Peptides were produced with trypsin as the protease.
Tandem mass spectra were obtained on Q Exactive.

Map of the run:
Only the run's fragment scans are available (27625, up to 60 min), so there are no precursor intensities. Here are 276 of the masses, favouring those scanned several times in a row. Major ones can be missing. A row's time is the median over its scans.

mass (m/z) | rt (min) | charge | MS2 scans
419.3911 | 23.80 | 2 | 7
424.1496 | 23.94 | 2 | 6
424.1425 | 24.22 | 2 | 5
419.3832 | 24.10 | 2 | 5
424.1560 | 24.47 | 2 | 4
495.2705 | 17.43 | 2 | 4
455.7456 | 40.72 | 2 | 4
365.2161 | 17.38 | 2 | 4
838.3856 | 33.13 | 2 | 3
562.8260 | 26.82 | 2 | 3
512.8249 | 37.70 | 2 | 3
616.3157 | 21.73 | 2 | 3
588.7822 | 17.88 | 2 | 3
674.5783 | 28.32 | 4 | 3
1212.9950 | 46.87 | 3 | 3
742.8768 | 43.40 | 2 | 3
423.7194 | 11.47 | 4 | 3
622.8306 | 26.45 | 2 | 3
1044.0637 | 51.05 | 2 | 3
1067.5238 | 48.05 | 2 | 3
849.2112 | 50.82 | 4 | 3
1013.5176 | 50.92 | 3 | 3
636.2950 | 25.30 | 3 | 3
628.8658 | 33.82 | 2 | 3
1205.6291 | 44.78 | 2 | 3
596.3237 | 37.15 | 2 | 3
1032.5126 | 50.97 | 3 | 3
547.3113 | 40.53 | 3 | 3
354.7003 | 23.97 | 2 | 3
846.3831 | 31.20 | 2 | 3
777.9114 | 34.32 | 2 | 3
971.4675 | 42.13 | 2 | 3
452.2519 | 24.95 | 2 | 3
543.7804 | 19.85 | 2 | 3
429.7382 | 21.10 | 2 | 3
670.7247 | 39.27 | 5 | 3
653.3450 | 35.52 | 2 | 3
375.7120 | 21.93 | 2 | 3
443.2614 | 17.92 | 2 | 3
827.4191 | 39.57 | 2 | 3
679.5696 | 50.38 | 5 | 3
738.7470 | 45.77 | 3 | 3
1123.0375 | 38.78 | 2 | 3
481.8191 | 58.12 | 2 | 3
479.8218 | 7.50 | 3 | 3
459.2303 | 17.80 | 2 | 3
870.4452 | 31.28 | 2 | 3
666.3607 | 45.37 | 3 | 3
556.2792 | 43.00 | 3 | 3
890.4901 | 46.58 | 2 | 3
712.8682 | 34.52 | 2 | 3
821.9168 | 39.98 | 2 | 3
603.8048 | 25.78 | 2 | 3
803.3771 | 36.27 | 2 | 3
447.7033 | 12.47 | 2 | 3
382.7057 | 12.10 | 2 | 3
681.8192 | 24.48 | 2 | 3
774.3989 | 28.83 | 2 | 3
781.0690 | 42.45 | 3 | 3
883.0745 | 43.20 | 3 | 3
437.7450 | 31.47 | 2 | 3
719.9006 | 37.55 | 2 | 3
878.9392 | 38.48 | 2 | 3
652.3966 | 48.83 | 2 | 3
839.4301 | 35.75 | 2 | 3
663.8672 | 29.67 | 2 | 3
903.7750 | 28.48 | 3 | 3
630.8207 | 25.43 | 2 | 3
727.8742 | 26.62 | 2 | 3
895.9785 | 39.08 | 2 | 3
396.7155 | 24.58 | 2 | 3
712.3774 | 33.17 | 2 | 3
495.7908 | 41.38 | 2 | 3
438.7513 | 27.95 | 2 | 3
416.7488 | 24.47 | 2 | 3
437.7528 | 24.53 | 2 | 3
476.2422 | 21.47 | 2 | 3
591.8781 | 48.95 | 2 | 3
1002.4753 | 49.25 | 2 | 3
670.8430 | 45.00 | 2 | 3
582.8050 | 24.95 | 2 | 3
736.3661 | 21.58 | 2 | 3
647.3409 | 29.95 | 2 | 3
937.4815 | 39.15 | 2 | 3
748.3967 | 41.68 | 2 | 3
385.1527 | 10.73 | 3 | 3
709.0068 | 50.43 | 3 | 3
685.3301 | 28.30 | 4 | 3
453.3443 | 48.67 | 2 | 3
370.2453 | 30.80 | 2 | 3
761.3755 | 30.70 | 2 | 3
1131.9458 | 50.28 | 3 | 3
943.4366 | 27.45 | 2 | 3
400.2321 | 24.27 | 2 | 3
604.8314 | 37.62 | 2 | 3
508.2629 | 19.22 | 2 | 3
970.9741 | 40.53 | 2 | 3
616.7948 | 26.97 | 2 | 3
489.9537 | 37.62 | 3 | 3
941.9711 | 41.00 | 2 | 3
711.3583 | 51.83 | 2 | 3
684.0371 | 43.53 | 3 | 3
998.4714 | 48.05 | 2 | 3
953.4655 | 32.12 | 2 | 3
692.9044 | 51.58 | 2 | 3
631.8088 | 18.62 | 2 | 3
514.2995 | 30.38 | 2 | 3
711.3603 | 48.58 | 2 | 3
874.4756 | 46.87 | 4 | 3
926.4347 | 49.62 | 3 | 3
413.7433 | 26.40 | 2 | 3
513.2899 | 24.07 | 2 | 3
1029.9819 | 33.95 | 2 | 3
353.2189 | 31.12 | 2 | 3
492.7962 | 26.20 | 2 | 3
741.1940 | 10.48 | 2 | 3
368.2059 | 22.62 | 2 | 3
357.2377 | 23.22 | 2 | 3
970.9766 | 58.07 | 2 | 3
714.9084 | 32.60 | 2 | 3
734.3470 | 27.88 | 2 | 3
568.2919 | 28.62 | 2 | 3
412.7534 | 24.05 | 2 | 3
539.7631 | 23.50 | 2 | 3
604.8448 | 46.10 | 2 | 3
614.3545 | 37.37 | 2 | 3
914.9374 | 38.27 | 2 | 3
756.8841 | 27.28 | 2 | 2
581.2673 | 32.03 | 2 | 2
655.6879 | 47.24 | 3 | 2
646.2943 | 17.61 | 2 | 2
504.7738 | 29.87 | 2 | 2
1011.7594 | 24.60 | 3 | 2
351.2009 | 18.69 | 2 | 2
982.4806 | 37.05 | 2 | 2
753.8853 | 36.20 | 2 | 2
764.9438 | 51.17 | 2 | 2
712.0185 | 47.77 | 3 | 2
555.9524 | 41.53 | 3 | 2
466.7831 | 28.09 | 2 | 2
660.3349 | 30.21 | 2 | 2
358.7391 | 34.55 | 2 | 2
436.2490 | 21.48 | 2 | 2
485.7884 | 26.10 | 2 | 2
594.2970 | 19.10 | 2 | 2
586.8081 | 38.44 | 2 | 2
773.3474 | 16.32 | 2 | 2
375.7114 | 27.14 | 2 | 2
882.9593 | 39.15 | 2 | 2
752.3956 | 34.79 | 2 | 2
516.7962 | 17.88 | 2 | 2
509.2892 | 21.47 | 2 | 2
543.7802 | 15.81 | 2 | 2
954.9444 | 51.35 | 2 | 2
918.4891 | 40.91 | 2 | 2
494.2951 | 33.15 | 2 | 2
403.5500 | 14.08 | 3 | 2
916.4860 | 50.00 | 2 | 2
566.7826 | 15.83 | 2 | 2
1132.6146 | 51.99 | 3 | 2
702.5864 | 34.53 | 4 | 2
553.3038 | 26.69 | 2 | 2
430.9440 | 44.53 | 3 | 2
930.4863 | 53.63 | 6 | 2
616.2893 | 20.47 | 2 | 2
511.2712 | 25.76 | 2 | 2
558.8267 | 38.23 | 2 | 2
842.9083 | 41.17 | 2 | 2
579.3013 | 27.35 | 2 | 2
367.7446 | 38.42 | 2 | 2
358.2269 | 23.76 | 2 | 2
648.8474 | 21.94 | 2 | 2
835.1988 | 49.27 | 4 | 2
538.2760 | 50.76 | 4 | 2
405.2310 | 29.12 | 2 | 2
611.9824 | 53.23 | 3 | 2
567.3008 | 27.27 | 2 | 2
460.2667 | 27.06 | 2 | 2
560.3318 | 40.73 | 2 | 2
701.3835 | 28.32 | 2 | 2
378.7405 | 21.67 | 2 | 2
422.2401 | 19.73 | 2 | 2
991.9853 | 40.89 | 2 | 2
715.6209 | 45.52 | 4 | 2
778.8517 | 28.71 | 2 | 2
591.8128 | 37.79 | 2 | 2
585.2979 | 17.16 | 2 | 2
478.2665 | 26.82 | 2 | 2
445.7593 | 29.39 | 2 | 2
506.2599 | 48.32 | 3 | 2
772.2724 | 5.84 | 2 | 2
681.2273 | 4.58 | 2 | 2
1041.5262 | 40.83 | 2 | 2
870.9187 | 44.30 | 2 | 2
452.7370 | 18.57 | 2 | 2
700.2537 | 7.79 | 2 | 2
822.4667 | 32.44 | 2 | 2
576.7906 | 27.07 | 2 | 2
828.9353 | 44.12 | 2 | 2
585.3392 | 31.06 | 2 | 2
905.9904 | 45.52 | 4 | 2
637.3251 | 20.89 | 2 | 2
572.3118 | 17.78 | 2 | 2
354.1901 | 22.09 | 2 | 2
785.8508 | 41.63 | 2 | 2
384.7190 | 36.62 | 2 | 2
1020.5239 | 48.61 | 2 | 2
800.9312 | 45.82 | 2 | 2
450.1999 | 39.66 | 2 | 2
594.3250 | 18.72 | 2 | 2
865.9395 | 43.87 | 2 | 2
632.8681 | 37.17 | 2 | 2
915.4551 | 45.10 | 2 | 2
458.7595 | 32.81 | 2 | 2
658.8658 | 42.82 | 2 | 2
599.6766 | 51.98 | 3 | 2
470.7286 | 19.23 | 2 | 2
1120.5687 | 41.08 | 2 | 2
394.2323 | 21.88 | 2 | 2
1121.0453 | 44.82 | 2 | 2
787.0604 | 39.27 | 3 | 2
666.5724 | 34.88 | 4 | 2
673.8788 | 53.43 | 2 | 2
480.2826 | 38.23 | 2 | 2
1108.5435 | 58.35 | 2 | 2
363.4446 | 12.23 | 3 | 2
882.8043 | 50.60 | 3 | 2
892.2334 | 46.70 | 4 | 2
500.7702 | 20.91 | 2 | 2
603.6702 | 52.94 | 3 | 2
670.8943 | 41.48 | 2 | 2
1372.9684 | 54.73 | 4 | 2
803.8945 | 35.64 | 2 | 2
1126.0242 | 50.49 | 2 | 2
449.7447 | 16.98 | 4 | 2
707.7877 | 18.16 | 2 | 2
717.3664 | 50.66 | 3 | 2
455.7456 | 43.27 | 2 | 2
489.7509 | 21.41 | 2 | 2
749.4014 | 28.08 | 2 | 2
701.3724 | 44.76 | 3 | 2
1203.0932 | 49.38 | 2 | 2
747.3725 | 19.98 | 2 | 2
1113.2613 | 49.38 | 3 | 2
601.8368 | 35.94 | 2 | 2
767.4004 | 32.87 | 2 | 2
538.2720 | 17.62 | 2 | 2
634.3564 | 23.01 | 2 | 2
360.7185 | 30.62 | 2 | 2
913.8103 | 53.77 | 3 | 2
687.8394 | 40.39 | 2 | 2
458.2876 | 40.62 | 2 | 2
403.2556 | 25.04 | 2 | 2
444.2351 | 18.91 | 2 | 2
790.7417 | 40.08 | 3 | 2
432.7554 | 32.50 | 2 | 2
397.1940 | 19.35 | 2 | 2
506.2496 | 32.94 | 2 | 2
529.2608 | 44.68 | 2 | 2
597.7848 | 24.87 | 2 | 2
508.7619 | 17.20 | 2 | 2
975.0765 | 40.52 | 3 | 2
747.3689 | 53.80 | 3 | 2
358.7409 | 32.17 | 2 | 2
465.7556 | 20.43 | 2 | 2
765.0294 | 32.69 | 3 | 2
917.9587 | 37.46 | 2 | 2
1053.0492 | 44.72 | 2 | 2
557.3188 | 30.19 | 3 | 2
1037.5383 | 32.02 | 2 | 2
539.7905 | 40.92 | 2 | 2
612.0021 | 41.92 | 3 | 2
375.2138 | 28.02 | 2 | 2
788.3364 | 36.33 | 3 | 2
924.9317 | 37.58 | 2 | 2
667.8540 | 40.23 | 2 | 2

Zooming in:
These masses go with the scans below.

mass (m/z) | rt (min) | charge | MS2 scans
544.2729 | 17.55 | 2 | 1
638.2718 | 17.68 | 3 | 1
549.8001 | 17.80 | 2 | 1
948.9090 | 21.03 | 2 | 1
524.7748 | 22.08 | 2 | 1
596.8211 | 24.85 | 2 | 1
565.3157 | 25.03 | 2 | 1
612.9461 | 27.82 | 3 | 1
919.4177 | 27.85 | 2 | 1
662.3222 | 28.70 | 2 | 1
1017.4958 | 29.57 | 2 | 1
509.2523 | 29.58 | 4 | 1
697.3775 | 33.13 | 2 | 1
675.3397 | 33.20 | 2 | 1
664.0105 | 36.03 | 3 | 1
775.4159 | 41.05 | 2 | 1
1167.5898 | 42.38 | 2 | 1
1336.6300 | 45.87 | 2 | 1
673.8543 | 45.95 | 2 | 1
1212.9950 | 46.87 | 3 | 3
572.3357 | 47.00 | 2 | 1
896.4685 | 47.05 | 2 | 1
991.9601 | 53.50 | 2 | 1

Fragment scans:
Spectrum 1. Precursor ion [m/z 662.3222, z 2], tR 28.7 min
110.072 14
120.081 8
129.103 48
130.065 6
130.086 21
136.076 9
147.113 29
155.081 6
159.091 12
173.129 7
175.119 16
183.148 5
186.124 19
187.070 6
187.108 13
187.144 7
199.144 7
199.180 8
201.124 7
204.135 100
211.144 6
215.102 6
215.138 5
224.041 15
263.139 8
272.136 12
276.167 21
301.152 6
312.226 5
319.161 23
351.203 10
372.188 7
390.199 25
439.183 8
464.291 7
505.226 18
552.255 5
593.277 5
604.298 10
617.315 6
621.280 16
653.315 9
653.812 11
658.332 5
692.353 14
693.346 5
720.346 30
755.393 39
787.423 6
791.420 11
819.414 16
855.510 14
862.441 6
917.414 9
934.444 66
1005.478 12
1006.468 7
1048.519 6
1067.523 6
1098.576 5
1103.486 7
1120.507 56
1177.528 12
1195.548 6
Peak identities:
129.103: y1-18
130.086: y1-17
136.076: imm(Y)
147.113: y1
159.091: imm(W)
186.124: y2-18
187.070: internal DA
187.108: y2-17
199.144: internal VV
204.135: y2
215.102: internal VD
263.139: internal YV
272.136: b2
301.152: y3-18
319.161: y3
372.188: y4-18
390.199: y4
505.226: y5
604.298: y6
621.280: b4
653.315: parent-18^2
653.812: parent-17^2
692.353: a5
720.346: b5
791.420: a6
819.414: b6
917.414: b7-17
934.444: b7
1005.478: b8
1103.486: b9-17
1120.507: b9
1177.528: b10
Leading candidate: RDWYVVDADGK
How sure: 99%

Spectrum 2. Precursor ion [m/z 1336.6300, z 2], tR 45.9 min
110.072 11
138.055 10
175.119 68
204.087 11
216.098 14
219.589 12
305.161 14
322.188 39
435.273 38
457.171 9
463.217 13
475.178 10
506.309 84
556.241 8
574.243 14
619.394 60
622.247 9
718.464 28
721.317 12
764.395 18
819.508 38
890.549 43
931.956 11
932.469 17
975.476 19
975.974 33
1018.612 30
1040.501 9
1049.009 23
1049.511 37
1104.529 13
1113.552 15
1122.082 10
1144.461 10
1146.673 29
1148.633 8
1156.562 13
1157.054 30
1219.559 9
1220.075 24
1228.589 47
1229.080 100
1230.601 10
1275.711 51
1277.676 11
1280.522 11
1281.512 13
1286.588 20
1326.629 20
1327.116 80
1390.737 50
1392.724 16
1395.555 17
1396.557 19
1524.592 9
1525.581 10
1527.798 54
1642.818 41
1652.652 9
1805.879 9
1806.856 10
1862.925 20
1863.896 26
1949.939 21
Peak identities:
110.072: imm(H)
175.119: y1
216.098: internal SQ
305.161: y2-17
322.188: y2
435.273: y3
506.309: y4
556.241: b6-18
574.243: b6
619.394: y5
718.464: y6
721.317: b7
764.395: y13^2
819.508: y7
890.549: y8
931.956: y16^2
975.476: y17^2
975.974: y17^2 13C
1018.612: y9
1040.501: y18-17^2
1049.009: y18^2
1049.511: y18^2 13C
1104.529: y19-17^2
1146.673: y10
1156.562: y20^2
1157.054: y20^2 13C
1220.075: y22-17^2
1228.589: y22^2
1275.711: y11
1280.522: b12
1326.629: parent-18^2
1327.116: parent-17^2
1390.737: y12
1395.555: b13
1396.557: b13 13C
1524.592: b14
1527.798: y13
1642.818: y14
1652.652: b15
1805.879: y15
1862.925: y16
1949.939: y17
Leading candidate: VDGSSQFSGYDHDEQQATVIALFR with an M+2 precursor
How sure: 99%

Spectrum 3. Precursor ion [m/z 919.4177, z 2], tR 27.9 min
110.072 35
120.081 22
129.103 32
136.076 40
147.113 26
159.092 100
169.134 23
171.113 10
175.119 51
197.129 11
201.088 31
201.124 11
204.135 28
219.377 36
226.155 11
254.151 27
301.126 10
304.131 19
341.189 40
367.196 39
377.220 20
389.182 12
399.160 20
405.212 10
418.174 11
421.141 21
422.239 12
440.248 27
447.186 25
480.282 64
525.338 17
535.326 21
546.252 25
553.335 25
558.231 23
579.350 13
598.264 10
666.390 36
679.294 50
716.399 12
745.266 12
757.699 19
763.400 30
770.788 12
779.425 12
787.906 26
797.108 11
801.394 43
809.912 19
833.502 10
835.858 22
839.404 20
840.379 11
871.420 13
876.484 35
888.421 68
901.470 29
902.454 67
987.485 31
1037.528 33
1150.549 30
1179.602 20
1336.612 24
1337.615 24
Peak identities:
110.072: imm(H)
129.103: y1-18
136.076: imm(Y)
147.113: y1
159.092: imm(W)
201.088: b2
204.135: y2
341.189: y3
558.231: b5
598.264: internal PYAEH
801.394: y7
888.421: y8
987.485: y9
1150.549: y10
1336.612: y12
1337.615: y12 13C
Leading candidate: AEWNGEYVSPYAEHGK with an M+1 precursor
How sure: 99%

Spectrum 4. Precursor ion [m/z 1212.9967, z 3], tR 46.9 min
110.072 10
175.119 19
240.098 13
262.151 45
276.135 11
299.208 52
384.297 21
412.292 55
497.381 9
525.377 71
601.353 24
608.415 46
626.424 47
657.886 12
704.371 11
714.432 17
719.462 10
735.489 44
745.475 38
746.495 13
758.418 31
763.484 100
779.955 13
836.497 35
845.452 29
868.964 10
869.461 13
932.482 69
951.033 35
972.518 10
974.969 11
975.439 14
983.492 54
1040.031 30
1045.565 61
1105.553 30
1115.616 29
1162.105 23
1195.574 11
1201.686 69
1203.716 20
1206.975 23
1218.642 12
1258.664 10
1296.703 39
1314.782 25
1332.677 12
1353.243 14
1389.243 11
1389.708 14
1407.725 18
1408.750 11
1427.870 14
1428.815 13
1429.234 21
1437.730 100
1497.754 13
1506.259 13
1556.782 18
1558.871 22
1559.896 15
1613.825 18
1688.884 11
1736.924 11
Peak identities: nothing assigned
Leading candidate: no peptide assigned

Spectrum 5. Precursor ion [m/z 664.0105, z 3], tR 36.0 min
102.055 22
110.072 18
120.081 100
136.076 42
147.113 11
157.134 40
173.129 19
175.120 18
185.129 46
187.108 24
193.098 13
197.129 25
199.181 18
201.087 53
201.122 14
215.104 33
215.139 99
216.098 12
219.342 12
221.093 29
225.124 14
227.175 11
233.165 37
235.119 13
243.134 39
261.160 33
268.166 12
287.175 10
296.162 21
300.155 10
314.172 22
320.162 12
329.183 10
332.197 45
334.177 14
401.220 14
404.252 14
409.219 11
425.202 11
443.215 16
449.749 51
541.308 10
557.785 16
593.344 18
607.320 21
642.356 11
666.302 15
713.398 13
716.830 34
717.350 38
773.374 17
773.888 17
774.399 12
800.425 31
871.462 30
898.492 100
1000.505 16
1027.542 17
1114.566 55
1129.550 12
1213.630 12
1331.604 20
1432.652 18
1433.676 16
Peak identities:
102.055: imm(E)
110.072: imm(H)
120.081: imm(F)
147.113: y1
157.134: a2
185.129: b2
332.197: b3
404.252: y4
541.308: y5
642.356: y6
666.302: y13^2
713.398: y7
716.830: y14^2
773.374: y15^2
800.425: y8
871.462: y9
1000.505: y10
1129.550: y11
1331.604: y13
1432.652: y14
Leading candidate: LAFLITSDEEASATHGTVK
How sure: 99%

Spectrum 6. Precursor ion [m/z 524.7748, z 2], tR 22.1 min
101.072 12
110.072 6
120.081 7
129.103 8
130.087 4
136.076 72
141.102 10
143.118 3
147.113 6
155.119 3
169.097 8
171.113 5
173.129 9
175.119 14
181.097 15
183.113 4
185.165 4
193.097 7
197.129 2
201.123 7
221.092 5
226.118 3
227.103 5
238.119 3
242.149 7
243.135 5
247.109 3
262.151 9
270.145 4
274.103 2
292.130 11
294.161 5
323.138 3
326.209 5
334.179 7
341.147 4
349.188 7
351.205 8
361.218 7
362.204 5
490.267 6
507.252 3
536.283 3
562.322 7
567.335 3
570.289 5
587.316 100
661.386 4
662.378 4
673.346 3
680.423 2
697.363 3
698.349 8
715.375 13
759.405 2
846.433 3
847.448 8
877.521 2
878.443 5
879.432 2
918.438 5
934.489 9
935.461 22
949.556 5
Peak identities:
101.072: imm(Q)
136.076: imm(Y)
143.118: a2
171.113: b2
175.119: y1
193.097: internal GY-28
221.092: internal GY
226.118: internal QP
227.103: internal PE
262.151: y2
292.130: internal YQ
294.161: y5^2
334.179: b3
349.188: y6-18^2
361.218: y3
490.267: y4
570.289: y5-17
587.316: y5
697.363: y6-18
698.349: y6-17
715.375: y6
878.443: y7
918.438: y8-17
935.461: y8
Leading candidate: LGYQPEVSR
How sure: 99%

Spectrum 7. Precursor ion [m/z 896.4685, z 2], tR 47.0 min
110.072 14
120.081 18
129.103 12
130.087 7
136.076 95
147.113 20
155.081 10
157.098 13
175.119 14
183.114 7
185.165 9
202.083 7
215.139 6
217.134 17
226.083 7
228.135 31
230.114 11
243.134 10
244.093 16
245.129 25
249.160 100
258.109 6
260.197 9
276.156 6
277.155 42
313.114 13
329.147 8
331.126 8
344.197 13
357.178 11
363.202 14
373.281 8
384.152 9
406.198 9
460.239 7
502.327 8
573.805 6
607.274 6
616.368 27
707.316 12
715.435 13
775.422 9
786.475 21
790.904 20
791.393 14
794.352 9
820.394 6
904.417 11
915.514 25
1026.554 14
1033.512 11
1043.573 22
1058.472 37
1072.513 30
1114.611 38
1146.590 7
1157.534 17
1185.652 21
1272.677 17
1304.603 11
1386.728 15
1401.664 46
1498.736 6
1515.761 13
Peak identities:
129.103: y1-18
130.087: y1-17
136.076: imm(Y)
147.113: y1
202.083: internal NS
215.139: internal IE-28
226.083: internal EN-18
230.114: internal SAA
243.134: internal IE
244.093: internal EN
249.160: a2
258.109: internal QE
260.197: y2
277.155: b2
313.114: internal ENS-18
329.147: internal AQE
331.126: internal ENS
357.178: internal IEN
373.281: y3
406.198: b3
502.327: y4
607.274: b5
616.368: y5
715.435: y6
786.475: y7
915.514: y8
1026.554: y9-17
1043.573: y9
1114.611: y10
1185.652: y11
1272.677: y12
1386.728: y13
1498.736: y14-17
1515.761: y14
Leading candidate: YIENSAAQEAVNELLK
How sure: 90%
Likely co-fragmented peptide: HSQPQEIVNIIEETPAPLDDSAMR (3+, m/z 897.44): y1 175.119, b6 707.316, b7 820.394, y8 904.417, b9 1033.512, y10 1072.513, b10 1146.590

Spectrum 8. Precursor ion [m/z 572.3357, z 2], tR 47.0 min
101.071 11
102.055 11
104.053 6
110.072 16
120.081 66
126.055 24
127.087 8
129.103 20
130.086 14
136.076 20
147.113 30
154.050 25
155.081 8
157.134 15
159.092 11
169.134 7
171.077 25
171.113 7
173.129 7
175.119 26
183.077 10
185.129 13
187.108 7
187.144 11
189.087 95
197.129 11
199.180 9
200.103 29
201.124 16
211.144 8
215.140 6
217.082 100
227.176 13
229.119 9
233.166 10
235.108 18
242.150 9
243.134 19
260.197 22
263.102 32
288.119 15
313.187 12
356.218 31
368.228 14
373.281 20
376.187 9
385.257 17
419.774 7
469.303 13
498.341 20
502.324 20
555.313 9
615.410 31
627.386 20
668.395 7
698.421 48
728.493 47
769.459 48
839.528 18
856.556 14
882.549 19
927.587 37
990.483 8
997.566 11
Peak identities:
101.071: imm(Q)
102.055: imm(E)
129.103: y1-18
130.086: y1-17
147.113: y1
189.087: a2
217.082: b2
260.197: y2
288.119: b3
313.187: internal AQL
356.218: internal LLE
373.281: y3
419.774: y7-18^2
469.303: internal LLEL
502.324: y4
615.410: y5
728.493: y6
839.528: y7-17
856.556: y7
927.587: y8
997.566: b9
Leading candidate: SEAQLLELLK
How sure: 99%

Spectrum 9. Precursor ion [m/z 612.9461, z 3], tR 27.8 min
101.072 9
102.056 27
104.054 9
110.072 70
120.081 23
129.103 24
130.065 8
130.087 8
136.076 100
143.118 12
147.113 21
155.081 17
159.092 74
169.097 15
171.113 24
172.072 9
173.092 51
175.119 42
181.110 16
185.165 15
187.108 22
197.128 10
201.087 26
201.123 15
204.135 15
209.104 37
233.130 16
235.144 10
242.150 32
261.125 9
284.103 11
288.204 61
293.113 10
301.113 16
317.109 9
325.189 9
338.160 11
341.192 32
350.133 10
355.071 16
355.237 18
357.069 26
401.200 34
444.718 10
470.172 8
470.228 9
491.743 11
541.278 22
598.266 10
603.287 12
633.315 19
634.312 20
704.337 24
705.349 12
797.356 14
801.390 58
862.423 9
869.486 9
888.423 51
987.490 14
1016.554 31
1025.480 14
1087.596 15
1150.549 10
Peak identities:
102.056: imm(E)
110.072: imm(H)
129.103: y1-18
130.087: y1-17
136.076: imm(Y)
147.113: y1
159.092: imm(W)
172.072: internal NG
173.092: a2
187.108: y2-17
201.087: b2
204.135: y2
233.130: internal PY-28
261.125: internal PY
293.113: internal EY
301.113: internal NGE
341.192: y3
350.133: internal GEY
401.200: y7^2
444.718: y8^2
541.278: y5
598.266: internal PYAEH
704.337: y6
801.390: y7
888.423: y8
987.490: y9
1150.549: y10
Leading candidate: AEWNGEYVSPYAEHGK
How sure: 99%

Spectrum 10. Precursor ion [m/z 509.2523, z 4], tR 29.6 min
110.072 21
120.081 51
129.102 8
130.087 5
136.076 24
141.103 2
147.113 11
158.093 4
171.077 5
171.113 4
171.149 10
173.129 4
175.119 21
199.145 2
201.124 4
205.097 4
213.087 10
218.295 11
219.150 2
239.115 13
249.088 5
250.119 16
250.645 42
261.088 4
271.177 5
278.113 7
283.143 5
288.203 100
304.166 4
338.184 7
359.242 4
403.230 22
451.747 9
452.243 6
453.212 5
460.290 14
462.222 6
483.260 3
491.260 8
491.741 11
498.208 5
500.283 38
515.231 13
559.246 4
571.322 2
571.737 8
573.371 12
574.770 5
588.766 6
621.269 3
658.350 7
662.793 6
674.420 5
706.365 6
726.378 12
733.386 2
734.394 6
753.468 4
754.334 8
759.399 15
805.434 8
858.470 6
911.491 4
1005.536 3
Peak identities:
110.072: imm(H)
120.081: imm(F)
136.076: imm(Y)
158.093: y1-17
173.129: internal VT-28
175.119: y1
201.124: internal VT
213.087: internal PD
239.115: internal TH
250.119: a2
250.645: y4^2
261.088: b2-17
271.177: y2-17
278.113: b2
288.203: y2
338.184: internal HVT
403.230: y3
483.260: y4-17
500.283: y4
515.231: b8^2
571.322: y5
588.766: b9^2
658.350: y6
759.399: y7
858.470: y8
1005.536: y9
Leading candidate: NYNYHVTHFVTSAPDIR
How sure: 99%

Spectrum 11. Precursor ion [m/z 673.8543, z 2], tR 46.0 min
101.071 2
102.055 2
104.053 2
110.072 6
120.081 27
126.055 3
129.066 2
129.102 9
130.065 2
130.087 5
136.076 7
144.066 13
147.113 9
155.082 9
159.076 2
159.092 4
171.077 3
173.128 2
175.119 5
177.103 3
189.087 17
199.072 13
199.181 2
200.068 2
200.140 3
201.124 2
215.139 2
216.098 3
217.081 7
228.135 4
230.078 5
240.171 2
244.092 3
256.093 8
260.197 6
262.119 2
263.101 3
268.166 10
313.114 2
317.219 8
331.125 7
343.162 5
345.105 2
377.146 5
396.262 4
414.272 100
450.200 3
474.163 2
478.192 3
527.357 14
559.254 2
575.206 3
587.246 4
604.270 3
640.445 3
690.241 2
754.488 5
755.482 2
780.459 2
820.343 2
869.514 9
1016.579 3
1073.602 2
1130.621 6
Peak identities:
120.081: imm(F)
129.102: y1-18
130.087: y1-17
147.113: y1
155.082: internal PG
159.076: internal TG
189.087: a2
199.072: b2-18
200.140: internal NI-28
216.098: internal TGG
217.081: b2
228.135: internal NI
230.078: internal DN
256.093: b3-18
260.197: y2
262.119: internal GGF
263.101: internal FD
268.166: internal IPG
313.114: b4-18
317.219: y3
331.125: b4
343.162: internal DNI
377.146: internal FDN
396.262: y4-18
414.272: y4
450.200: a5
478.192: b5
527.357: y5
575.206: b6-18
640.445: y6
690.241: b7-17
754.488: y7
820.343: b8
869.514: y8
1016.579: y9
1073.602: y10
1130.621: y11
Leading candidate: DTGGFDNIIPGLK
How sure: 99%

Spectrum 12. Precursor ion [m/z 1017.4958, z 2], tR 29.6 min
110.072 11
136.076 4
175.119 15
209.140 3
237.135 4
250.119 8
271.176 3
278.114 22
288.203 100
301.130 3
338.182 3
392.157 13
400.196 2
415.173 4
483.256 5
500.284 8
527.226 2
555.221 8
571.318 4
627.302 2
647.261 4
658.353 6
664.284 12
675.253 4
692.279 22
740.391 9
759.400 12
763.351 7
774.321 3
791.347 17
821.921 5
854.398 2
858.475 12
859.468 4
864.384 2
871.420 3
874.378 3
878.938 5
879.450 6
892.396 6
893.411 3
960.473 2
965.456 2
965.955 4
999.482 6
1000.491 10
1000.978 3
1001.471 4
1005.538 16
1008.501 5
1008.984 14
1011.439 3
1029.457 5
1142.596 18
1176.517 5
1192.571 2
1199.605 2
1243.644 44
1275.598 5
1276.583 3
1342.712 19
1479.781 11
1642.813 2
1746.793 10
The same neutral mass as scan 10, in a different charge state and at about the same time. The peaks in common include scan 10's y1, y2, y4, y5, y6, y7, y8 and y9.
Peak identities:
110.072: imm(H)
136.076: imm(Y)
175.119: y1
209.140: internal HV-28
237.135: internal HV
250.119: a2
271.176: y2-17
278.114: b2
288.203: y2
301.130: internal YH
338.182: internal HVT
392.157: b3
400.196: internal YHV
415.173: internal NYH
483.256: y4-17
500.284: y4
527.226: a4
555.221: b4
571.318: y5
658.353: y6
664.284: a5
675.253: b5-17
692.279: b5
740.391: y13^2
759.400: y7
763.351: a6
774.321: b6-17
791.347: b6
821.921: y14^2
858.475: y8
874.378: b7-18
878.938: y15^2
892.396: b7
960.473: y16^2
1005.538: y9
1008.984: parent-17^2
1011.439: b8-18
1029.457: b8
1142.596: y10
1176.517: b9
1243.644: y11
1275.598: b10
1342.712: y12
1479.781: y13
1746.793: b15
Leading candidate: NYNYHVTHFVTSAPDIR
How sure: 99%

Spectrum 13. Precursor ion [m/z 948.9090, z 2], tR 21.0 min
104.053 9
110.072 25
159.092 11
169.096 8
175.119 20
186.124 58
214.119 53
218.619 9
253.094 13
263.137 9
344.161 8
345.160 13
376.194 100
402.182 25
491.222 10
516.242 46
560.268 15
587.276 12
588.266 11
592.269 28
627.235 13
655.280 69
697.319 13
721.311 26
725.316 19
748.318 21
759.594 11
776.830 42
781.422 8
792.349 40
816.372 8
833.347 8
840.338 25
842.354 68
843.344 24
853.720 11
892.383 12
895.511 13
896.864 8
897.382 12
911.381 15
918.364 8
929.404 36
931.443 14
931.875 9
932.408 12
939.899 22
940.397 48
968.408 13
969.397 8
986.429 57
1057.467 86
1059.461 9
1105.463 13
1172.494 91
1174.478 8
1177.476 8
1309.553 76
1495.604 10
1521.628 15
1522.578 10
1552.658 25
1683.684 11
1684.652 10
Peak identities:
104.053: imm(M)
110.072: imm(H)
159.092: imm(W)
175.119: y1
186.124: a2
214.119: b2
253.094: internal HD
345.160: b3
376.194: y4
402.182: b4
491.222: y5
560.268: a5
588.266: b5
592.269: y6
655.280: y13^2
697.319: a6
721.311: y7
725.316: b6
748.318: y14^2
776.830: y15^2
792.349: y8
833.347: b16^2
840.338: b7
842.354: y16^2
911.381: b8
929.404: y9
939.899: parent-18^2
940.397: parent-17^2
968.408: b9
969.397: y10-17
986.429: y10
1057.467: y11
1105.463: b10
1172.494: y12
1309.553: y13
1521.628: b14
1552.658: y15
1683.684: y16
Leading candidate: NVMGWHDAGHAETDSGGR
How sure: 99%

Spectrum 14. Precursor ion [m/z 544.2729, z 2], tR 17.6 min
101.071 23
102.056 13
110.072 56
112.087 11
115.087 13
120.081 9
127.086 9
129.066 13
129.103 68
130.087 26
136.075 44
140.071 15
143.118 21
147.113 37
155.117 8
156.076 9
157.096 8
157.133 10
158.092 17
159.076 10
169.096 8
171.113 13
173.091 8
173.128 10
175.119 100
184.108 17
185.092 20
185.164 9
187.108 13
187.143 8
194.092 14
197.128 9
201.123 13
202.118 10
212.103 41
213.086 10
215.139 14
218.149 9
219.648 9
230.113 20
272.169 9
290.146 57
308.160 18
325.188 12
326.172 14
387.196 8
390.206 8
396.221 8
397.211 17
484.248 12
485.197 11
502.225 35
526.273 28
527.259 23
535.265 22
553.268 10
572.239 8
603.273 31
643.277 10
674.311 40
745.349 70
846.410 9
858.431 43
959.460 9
Peak identities:
101.071: a1
112.087: imm(R-17)
158.092: y1-17
173.091: internal AT
175.119: y1
187.143: internal TI-28
197.128: internal TI-18
202.118: a2
212.103: b2-18
213.086: b2-17
215.139: internal TI
230.113: b2
290.146: y2
325.188: b3-18
326.172: b3-17
396.221: b4-18
397.211: b4-17
485.197: y4-17
502.225: y4
535.265: parent-18^2
603.273: y5
674.311: y6
745.349: y7
858.431: y8
Leading candidate: QTIAATPDDR
How sure: 99%

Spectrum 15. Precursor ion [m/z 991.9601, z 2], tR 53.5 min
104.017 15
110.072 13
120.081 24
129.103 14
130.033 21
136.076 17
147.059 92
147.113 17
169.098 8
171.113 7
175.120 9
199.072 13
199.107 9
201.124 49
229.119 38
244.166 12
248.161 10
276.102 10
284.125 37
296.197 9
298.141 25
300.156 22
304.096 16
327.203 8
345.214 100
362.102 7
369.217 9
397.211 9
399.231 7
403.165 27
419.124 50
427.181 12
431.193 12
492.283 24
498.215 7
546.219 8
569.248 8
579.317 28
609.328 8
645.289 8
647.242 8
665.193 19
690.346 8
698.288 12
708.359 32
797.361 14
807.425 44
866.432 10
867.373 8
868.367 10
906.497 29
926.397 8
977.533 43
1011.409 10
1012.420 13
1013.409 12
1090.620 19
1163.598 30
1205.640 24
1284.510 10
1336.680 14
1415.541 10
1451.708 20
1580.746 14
Peak identities:
120.081: imm(F)
129.103: y1-18
147.113: y1
171.113: internal AV
199.107: internal PT
201.124: a2
229.119: b2
248.161: y2
276.102: internal C(pam)E-28
300.156: internal DLA
304.096: internal C(pam)E
327.203: y3-18
345.214: y3
362.102: internal DMD
403.165: b3
419.124: internal C(pam)ED
431.193: internal MDLA
492.283: y4
579.317: y5
647.242: b5
690.346: y6-18
708.359: y6
807.425: y7
906.497: y8
977.533: y9
1090.620: y10
1205.640: y11
1336.680: y12
1451.708: y13
1580.746: y14
Leading candidate: DLC(pam)EDMDLAVVESFPTK
How sure: 99%

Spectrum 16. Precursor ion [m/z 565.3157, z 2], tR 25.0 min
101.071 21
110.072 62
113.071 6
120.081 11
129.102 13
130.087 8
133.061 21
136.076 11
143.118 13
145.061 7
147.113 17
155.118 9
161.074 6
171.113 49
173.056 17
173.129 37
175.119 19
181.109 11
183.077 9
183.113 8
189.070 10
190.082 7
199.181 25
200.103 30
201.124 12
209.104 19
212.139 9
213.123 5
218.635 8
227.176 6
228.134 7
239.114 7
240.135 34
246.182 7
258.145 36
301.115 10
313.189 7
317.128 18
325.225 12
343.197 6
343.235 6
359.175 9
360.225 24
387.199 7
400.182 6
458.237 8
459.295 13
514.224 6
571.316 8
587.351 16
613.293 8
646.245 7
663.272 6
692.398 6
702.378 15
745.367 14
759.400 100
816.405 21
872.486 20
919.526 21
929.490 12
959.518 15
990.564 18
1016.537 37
Peak identities:
101.071: imm(Q)
129.102: y1-18
130.087: y1-17
143.118: a2
147.113: y1
171.113: b2
240.135: b3-18
246.182: y2
258.145: b3
301.115: internal GDQ
313.189: internal VNV
343.197: y3-17
360.225: y3
400.182: internal GDQV
459.295: y4
587.351: y5
702.378: y6
759.400: y7
872.486: y8
959.518: y9
1016.537: y10
Leading candidate: LGSLGDQVNVK
How sure: 99%

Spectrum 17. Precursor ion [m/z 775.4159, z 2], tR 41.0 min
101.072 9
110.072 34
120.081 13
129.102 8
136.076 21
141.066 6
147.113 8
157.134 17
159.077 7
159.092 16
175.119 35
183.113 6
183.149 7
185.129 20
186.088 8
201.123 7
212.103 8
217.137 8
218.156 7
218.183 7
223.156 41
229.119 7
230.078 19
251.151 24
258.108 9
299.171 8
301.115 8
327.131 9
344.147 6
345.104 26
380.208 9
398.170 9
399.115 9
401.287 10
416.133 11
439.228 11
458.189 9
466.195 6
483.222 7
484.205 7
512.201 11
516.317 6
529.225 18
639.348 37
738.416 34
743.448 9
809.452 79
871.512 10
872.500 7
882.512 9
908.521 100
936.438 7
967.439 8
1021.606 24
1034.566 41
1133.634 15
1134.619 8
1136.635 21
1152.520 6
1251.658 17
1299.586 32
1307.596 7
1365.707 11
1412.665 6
Peak identities:
136.076: imm(Y)
157.134: a2
175.119: y1
183.113: internal SL-18
185.129: b2
186.088: internal AN
201.123: internal SL
229.119: internal DI
230.078: internal ND
299.171: b3
301.115: internal AND
344.147: internal DDI
345.104: internal NDD
439.228: y3
458.189: internal NDDI
512.201: b5-17
529.225: b5
639.348: y5
738.416: y6
809.452: y7
908.521: y8
1021.606: y9
1136.635: y10
1251.658: y11
1365.707: y12
Leading candidate: LANDDIVAVSLTYR
How sure: 99%
Likely co-fragmented peptide: HIFTDFEELAGDR (2+, m/z 775.37): b2 251.151, y8 936.438, y10 1152.520, y11 1299.586, y12 1412.665

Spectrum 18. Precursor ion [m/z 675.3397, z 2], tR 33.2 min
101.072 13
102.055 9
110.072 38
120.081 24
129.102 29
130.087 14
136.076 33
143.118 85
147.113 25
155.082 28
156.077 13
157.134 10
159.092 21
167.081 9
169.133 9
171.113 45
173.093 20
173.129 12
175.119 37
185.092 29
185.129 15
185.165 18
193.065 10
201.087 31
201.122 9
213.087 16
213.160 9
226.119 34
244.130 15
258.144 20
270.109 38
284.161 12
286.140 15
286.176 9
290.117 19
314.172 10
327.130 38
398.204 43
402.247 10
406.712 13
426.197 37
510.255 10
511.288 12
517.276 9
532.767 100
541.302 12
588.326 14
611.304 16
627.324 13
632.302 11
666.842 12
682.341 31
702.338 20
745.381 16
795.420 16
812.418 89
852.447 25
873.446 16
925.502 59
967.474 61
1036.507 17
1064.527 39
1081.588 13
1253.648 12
Peak identities:
101.072: imm(Q)
102.055: imm(E)
136.076: imm(Y)
173.093: a2
175.119: y1
201.087: b2
286.176: a3
314.172: b3
517.276: y4
632.302: y5
745.381: y6
873.446: y7
1036.507: y8
Leading candidate: AEIYQIDNLDR
How sure: 90%
Likely co-fragmented peptide: GIDPNGLATSFEK (2+, m/z 674.84): y1 147.113, b2 171.113, b3 286.140, y4 510.255, y5 611.304, y6 682.341, y8 852.447

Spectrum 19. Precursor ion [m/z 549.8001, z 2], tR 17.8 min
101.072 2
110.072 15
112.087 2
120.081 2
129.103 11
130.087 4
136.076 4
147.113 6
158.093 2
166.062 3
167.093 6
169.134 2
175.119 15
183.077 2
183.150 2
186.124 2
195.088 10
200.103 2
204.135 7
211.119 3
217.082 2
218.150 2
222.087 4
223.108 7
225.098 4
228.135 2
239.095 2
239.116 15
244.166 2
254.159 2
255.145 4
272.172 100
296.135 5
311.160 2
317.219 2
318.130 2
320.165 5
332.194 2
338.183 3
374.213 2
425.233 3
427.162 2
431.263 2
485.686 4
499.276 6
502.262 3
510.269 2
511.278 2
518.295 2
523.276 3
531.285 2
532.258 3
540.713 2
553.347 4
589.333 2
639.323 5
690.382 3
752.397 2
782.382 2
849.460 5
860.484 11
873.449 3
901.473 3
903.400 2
Peak identities:
110.072: imm(H)
129.103: y1-18
130.087: y1-17
147.113: y1
186.124: y2-18
204.135: y2
211.119: a2
239.116: b2
296.135: b3
317.219: y3
431.263: y4
499.276: y10^2
510.269: b5
518.295: y5
589.333: y6
690.382: y7
782.382: b8
860.484: y9
Leading candidate: THGLTASNLGK
How sure: 99%

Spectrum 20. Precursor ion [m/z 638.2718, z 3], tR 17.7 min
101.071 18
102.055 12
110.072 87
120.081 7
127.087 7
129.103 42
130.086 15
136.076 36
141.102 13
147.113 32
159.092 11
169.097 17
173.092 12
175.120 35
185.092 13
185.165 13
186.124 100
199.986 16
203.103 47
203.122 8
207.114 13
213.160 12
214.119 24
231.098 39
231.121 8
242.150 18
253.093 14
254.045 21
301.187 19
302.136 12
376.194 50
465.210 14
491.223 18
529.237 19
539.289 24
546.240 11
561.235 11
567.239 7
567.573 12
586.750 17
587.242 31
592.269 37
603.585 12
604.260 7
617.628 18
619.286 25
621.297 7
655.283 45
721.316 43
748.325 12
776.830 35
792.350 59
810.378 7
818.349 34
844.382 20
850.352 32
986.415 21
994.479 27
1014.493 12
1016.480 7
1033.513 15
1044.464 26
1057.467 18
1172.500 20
Compared with scan 13, this peptide measures about 15.99 Da heavier. The peaks in common include scan 13's y6, y7, y8, y11, y12, y13^2, y14^2 and y15^2. Moved by the same mass, divided by the ion's charge: scan 13's b5 to 604.260, y16^2 to 850.352.
Peak identities:
102.055: imm(E)
110.072: imm(H)
159.092: imm(W)
175.120: y1
186.124: a2
203.103: internal ET-28
214.119: b2
231.098: internal ET
253.093: internal HD
302.136: internal AET
376.194: y4
465.210: y9^2
491.223: y5
529.237: y11^2
561.235: b10^2
567.239: y16^3
567.573: y16^3 13C
586.750: y12^2
592.269: y6
604.260: b5
655.283: y13^2
721.316: y7
748.325: y14^2
776.830: y15^2
792.350: y8
818.349: y16-64^2
850.352: y16^2
1057.467: y11
1172.500: y12
Leading candidate: NVM(ox)GWHDAGHAETDSGGR
How sure: 99%

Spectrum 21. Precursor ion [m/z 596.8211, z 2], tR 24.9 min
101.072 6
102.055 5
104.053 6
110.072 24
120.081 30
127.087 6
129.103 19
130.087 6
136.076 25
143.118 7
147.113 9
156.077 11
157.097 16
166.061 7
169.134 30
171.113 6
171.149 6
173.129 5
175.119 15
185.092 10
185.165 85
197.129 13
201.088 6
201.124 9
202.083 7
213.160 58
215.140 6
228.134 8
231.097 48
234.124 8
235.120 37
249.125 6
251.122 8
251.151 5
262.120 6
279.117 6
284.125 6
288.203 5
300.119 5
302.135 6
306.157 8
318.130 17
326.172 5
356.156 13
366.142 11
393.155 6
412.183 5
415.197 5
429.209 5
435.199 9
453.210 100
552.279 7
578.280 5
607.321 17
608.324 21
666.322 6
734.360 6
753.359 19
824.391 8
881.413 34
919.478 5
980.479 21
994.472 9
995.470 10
Peak identities:
102.055: imm(E)
110.072: imm(H)
129.103: internal VG-28
157.097: internal VG
169.134: internal VP-28
185.165: a2
197.129: internal VP
201.088: y2-18
202.083: internal SN
213.160: b2
228.134: internal VGA
235.120: internal PH
306.157: internal PHA
356.156: y3
435.199: y4-18
453.210: y4
552.279: y5
666.322: y6
753.359: y7
824.391: y8
881.413: y9
980.479: y10
Leading candidate: LVVGASNVPHAE
How sure: 99%

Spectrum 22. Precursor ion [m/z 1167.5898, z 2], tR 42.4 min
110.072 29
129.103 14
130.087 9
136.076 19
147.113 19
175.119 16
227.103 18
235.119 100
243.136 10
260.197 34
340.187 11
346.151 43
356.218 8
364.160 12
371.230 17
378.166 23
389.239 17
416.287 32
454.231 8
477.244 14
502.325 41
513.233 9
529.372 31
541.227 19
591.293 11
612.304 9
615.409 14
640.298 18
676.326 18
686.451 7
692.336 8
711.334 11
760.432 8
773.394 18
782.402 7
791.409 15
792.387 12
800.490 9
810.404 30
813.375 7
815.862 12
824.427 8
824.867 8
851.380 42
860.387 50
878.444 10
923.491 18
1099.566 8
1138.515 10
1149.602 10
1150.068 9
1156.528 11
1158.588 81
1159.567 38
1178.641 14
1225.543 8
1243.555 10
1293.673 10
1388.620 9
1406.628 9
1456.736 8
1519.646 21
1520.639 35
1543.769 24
Peak identities:
110.072: imm(H)
129.103: y1-18
130.087: y1-17
136.076: imm(Y)
147.113: y1
227.103: internal PE
235.119: b2
243.136: internal EI
260.197: y2
340.187: internal PEI
346.151: b3-18
356.218: internal ILE
364.160: b3
371.230: y3-18
389.239: y3
454.231: internal PEIN
477.244: b4
502.325: y4
591.293: b5
615.409: y5
686.451: y6
692.336: b6
773.394: b7-18
791.409: b7
800.490: y7
815.862: b14-18^2
824.867: b14^2
851.380: b15-18^2
860.387: b15^2
878.444: b8
1138.515: b10-18
1156.528: b10
1158.588: parent-18^2
1178.641: y10
1225.543: b11-18
1243.555: b11
1293.673: y11
1388.620: b12-18
1406.628: b12
1456.736: y12
1543.769: y13
Leading candidate: HPEINTVSYDSYQNAILELK
How sure: 99%

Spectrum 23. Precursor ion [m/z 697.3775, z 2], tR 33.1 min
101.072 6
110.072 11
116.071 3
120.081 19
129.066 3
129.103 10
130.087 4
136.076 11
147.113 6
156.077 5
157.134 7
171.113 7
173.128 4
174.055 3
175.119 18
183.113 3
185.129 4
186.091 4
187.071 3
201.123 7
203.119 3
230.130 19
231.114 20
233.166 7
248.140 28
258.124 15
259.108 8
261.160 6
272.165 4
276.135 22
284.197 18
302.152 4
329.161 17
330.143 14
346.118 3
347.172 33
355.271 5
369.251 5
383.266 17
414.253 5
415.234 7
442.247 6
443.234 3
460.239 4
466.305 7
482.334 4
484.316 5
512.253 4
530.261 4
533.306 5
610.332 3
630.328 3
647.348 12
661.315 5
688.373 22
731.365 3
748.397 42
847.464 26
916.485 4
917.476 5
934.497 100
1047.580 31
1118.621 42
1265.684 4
Peak identities:
101.072: a1
120.081: imm(F)
157.134: internal AI-28
173.128: internal IS-28
175.119: y1
183.113: internal IS-18
185.129: internal AI
201.123: internal IS
248.140: a2
258.124: b2-18
259.108: b2-17
276.135: b2
329.161: b3-18
330.143: b3-17
347.172: b3
415.234: y8-18^2
442.247: b4-18
443.234: b4-17
530.261: b5-17
533.306: y5
630.328: y6-17
647.348: y6
688.373: parent-18^2
731.365: y7-17
748.397: y7
847.464: y8
916.485: y9-18
917.476: y9-17
934.497: y9
1047.580: y10
1118.621: y11
1265.684: y12
Leading candidate: QFAISVTNSGTIR
How sure: 99%

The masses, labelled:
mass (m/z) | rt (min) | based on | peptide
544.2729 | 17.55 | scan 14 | QTIAATPDDR
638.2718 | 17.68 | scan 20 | NVM(ox)GWHDAGHAETDSGGR
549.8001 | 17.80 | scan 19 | THGLTASNLGK
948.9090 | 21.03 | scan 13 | NVMGWHDAGHAETDSGGR
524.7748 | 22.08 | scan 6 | LGYQPEVSR
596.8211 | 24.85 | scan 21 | LVVGASNVPHAE
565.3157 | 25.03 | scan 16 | LGSLGDQVNVK
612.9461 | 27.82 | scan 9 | AEWNGEYVSPYAEHGK
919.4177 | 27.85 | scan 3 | AEWNGEYVSPYAEHGK with an M+1 precursor
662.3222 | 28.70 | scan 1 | RDWYVVDADGK
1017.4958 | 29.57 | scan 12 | NYNYHVTHFVTSAPDIR
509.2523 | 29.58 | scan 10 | NYNYHVTHFVTSAPDIR
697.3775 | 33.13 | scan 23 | QFAISVTNSGTIR
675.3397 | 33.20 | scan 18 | AEIYQIDNLDR
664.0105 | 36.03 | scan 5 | LAFLITSDEEASATHGTVK
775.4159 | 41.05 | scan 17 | LANDDIVAVSLTYR
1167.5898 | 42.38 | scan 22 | HPEINTVSYDSYQNAILELK
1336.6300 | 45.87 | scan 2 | VDGSSQFSGYDHDEQQATVIALFR with an M+2 precursor
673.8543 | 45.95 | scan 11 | DTGGFDNIIPGLK
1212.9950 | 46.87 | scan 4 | unknown
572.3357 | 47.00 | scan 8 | SEAQLLELLK
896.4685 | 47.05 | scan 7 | YIENSAAQEAVNELLK
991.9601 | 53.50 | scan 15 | DLC(pam)EDMDLAVVESFPTK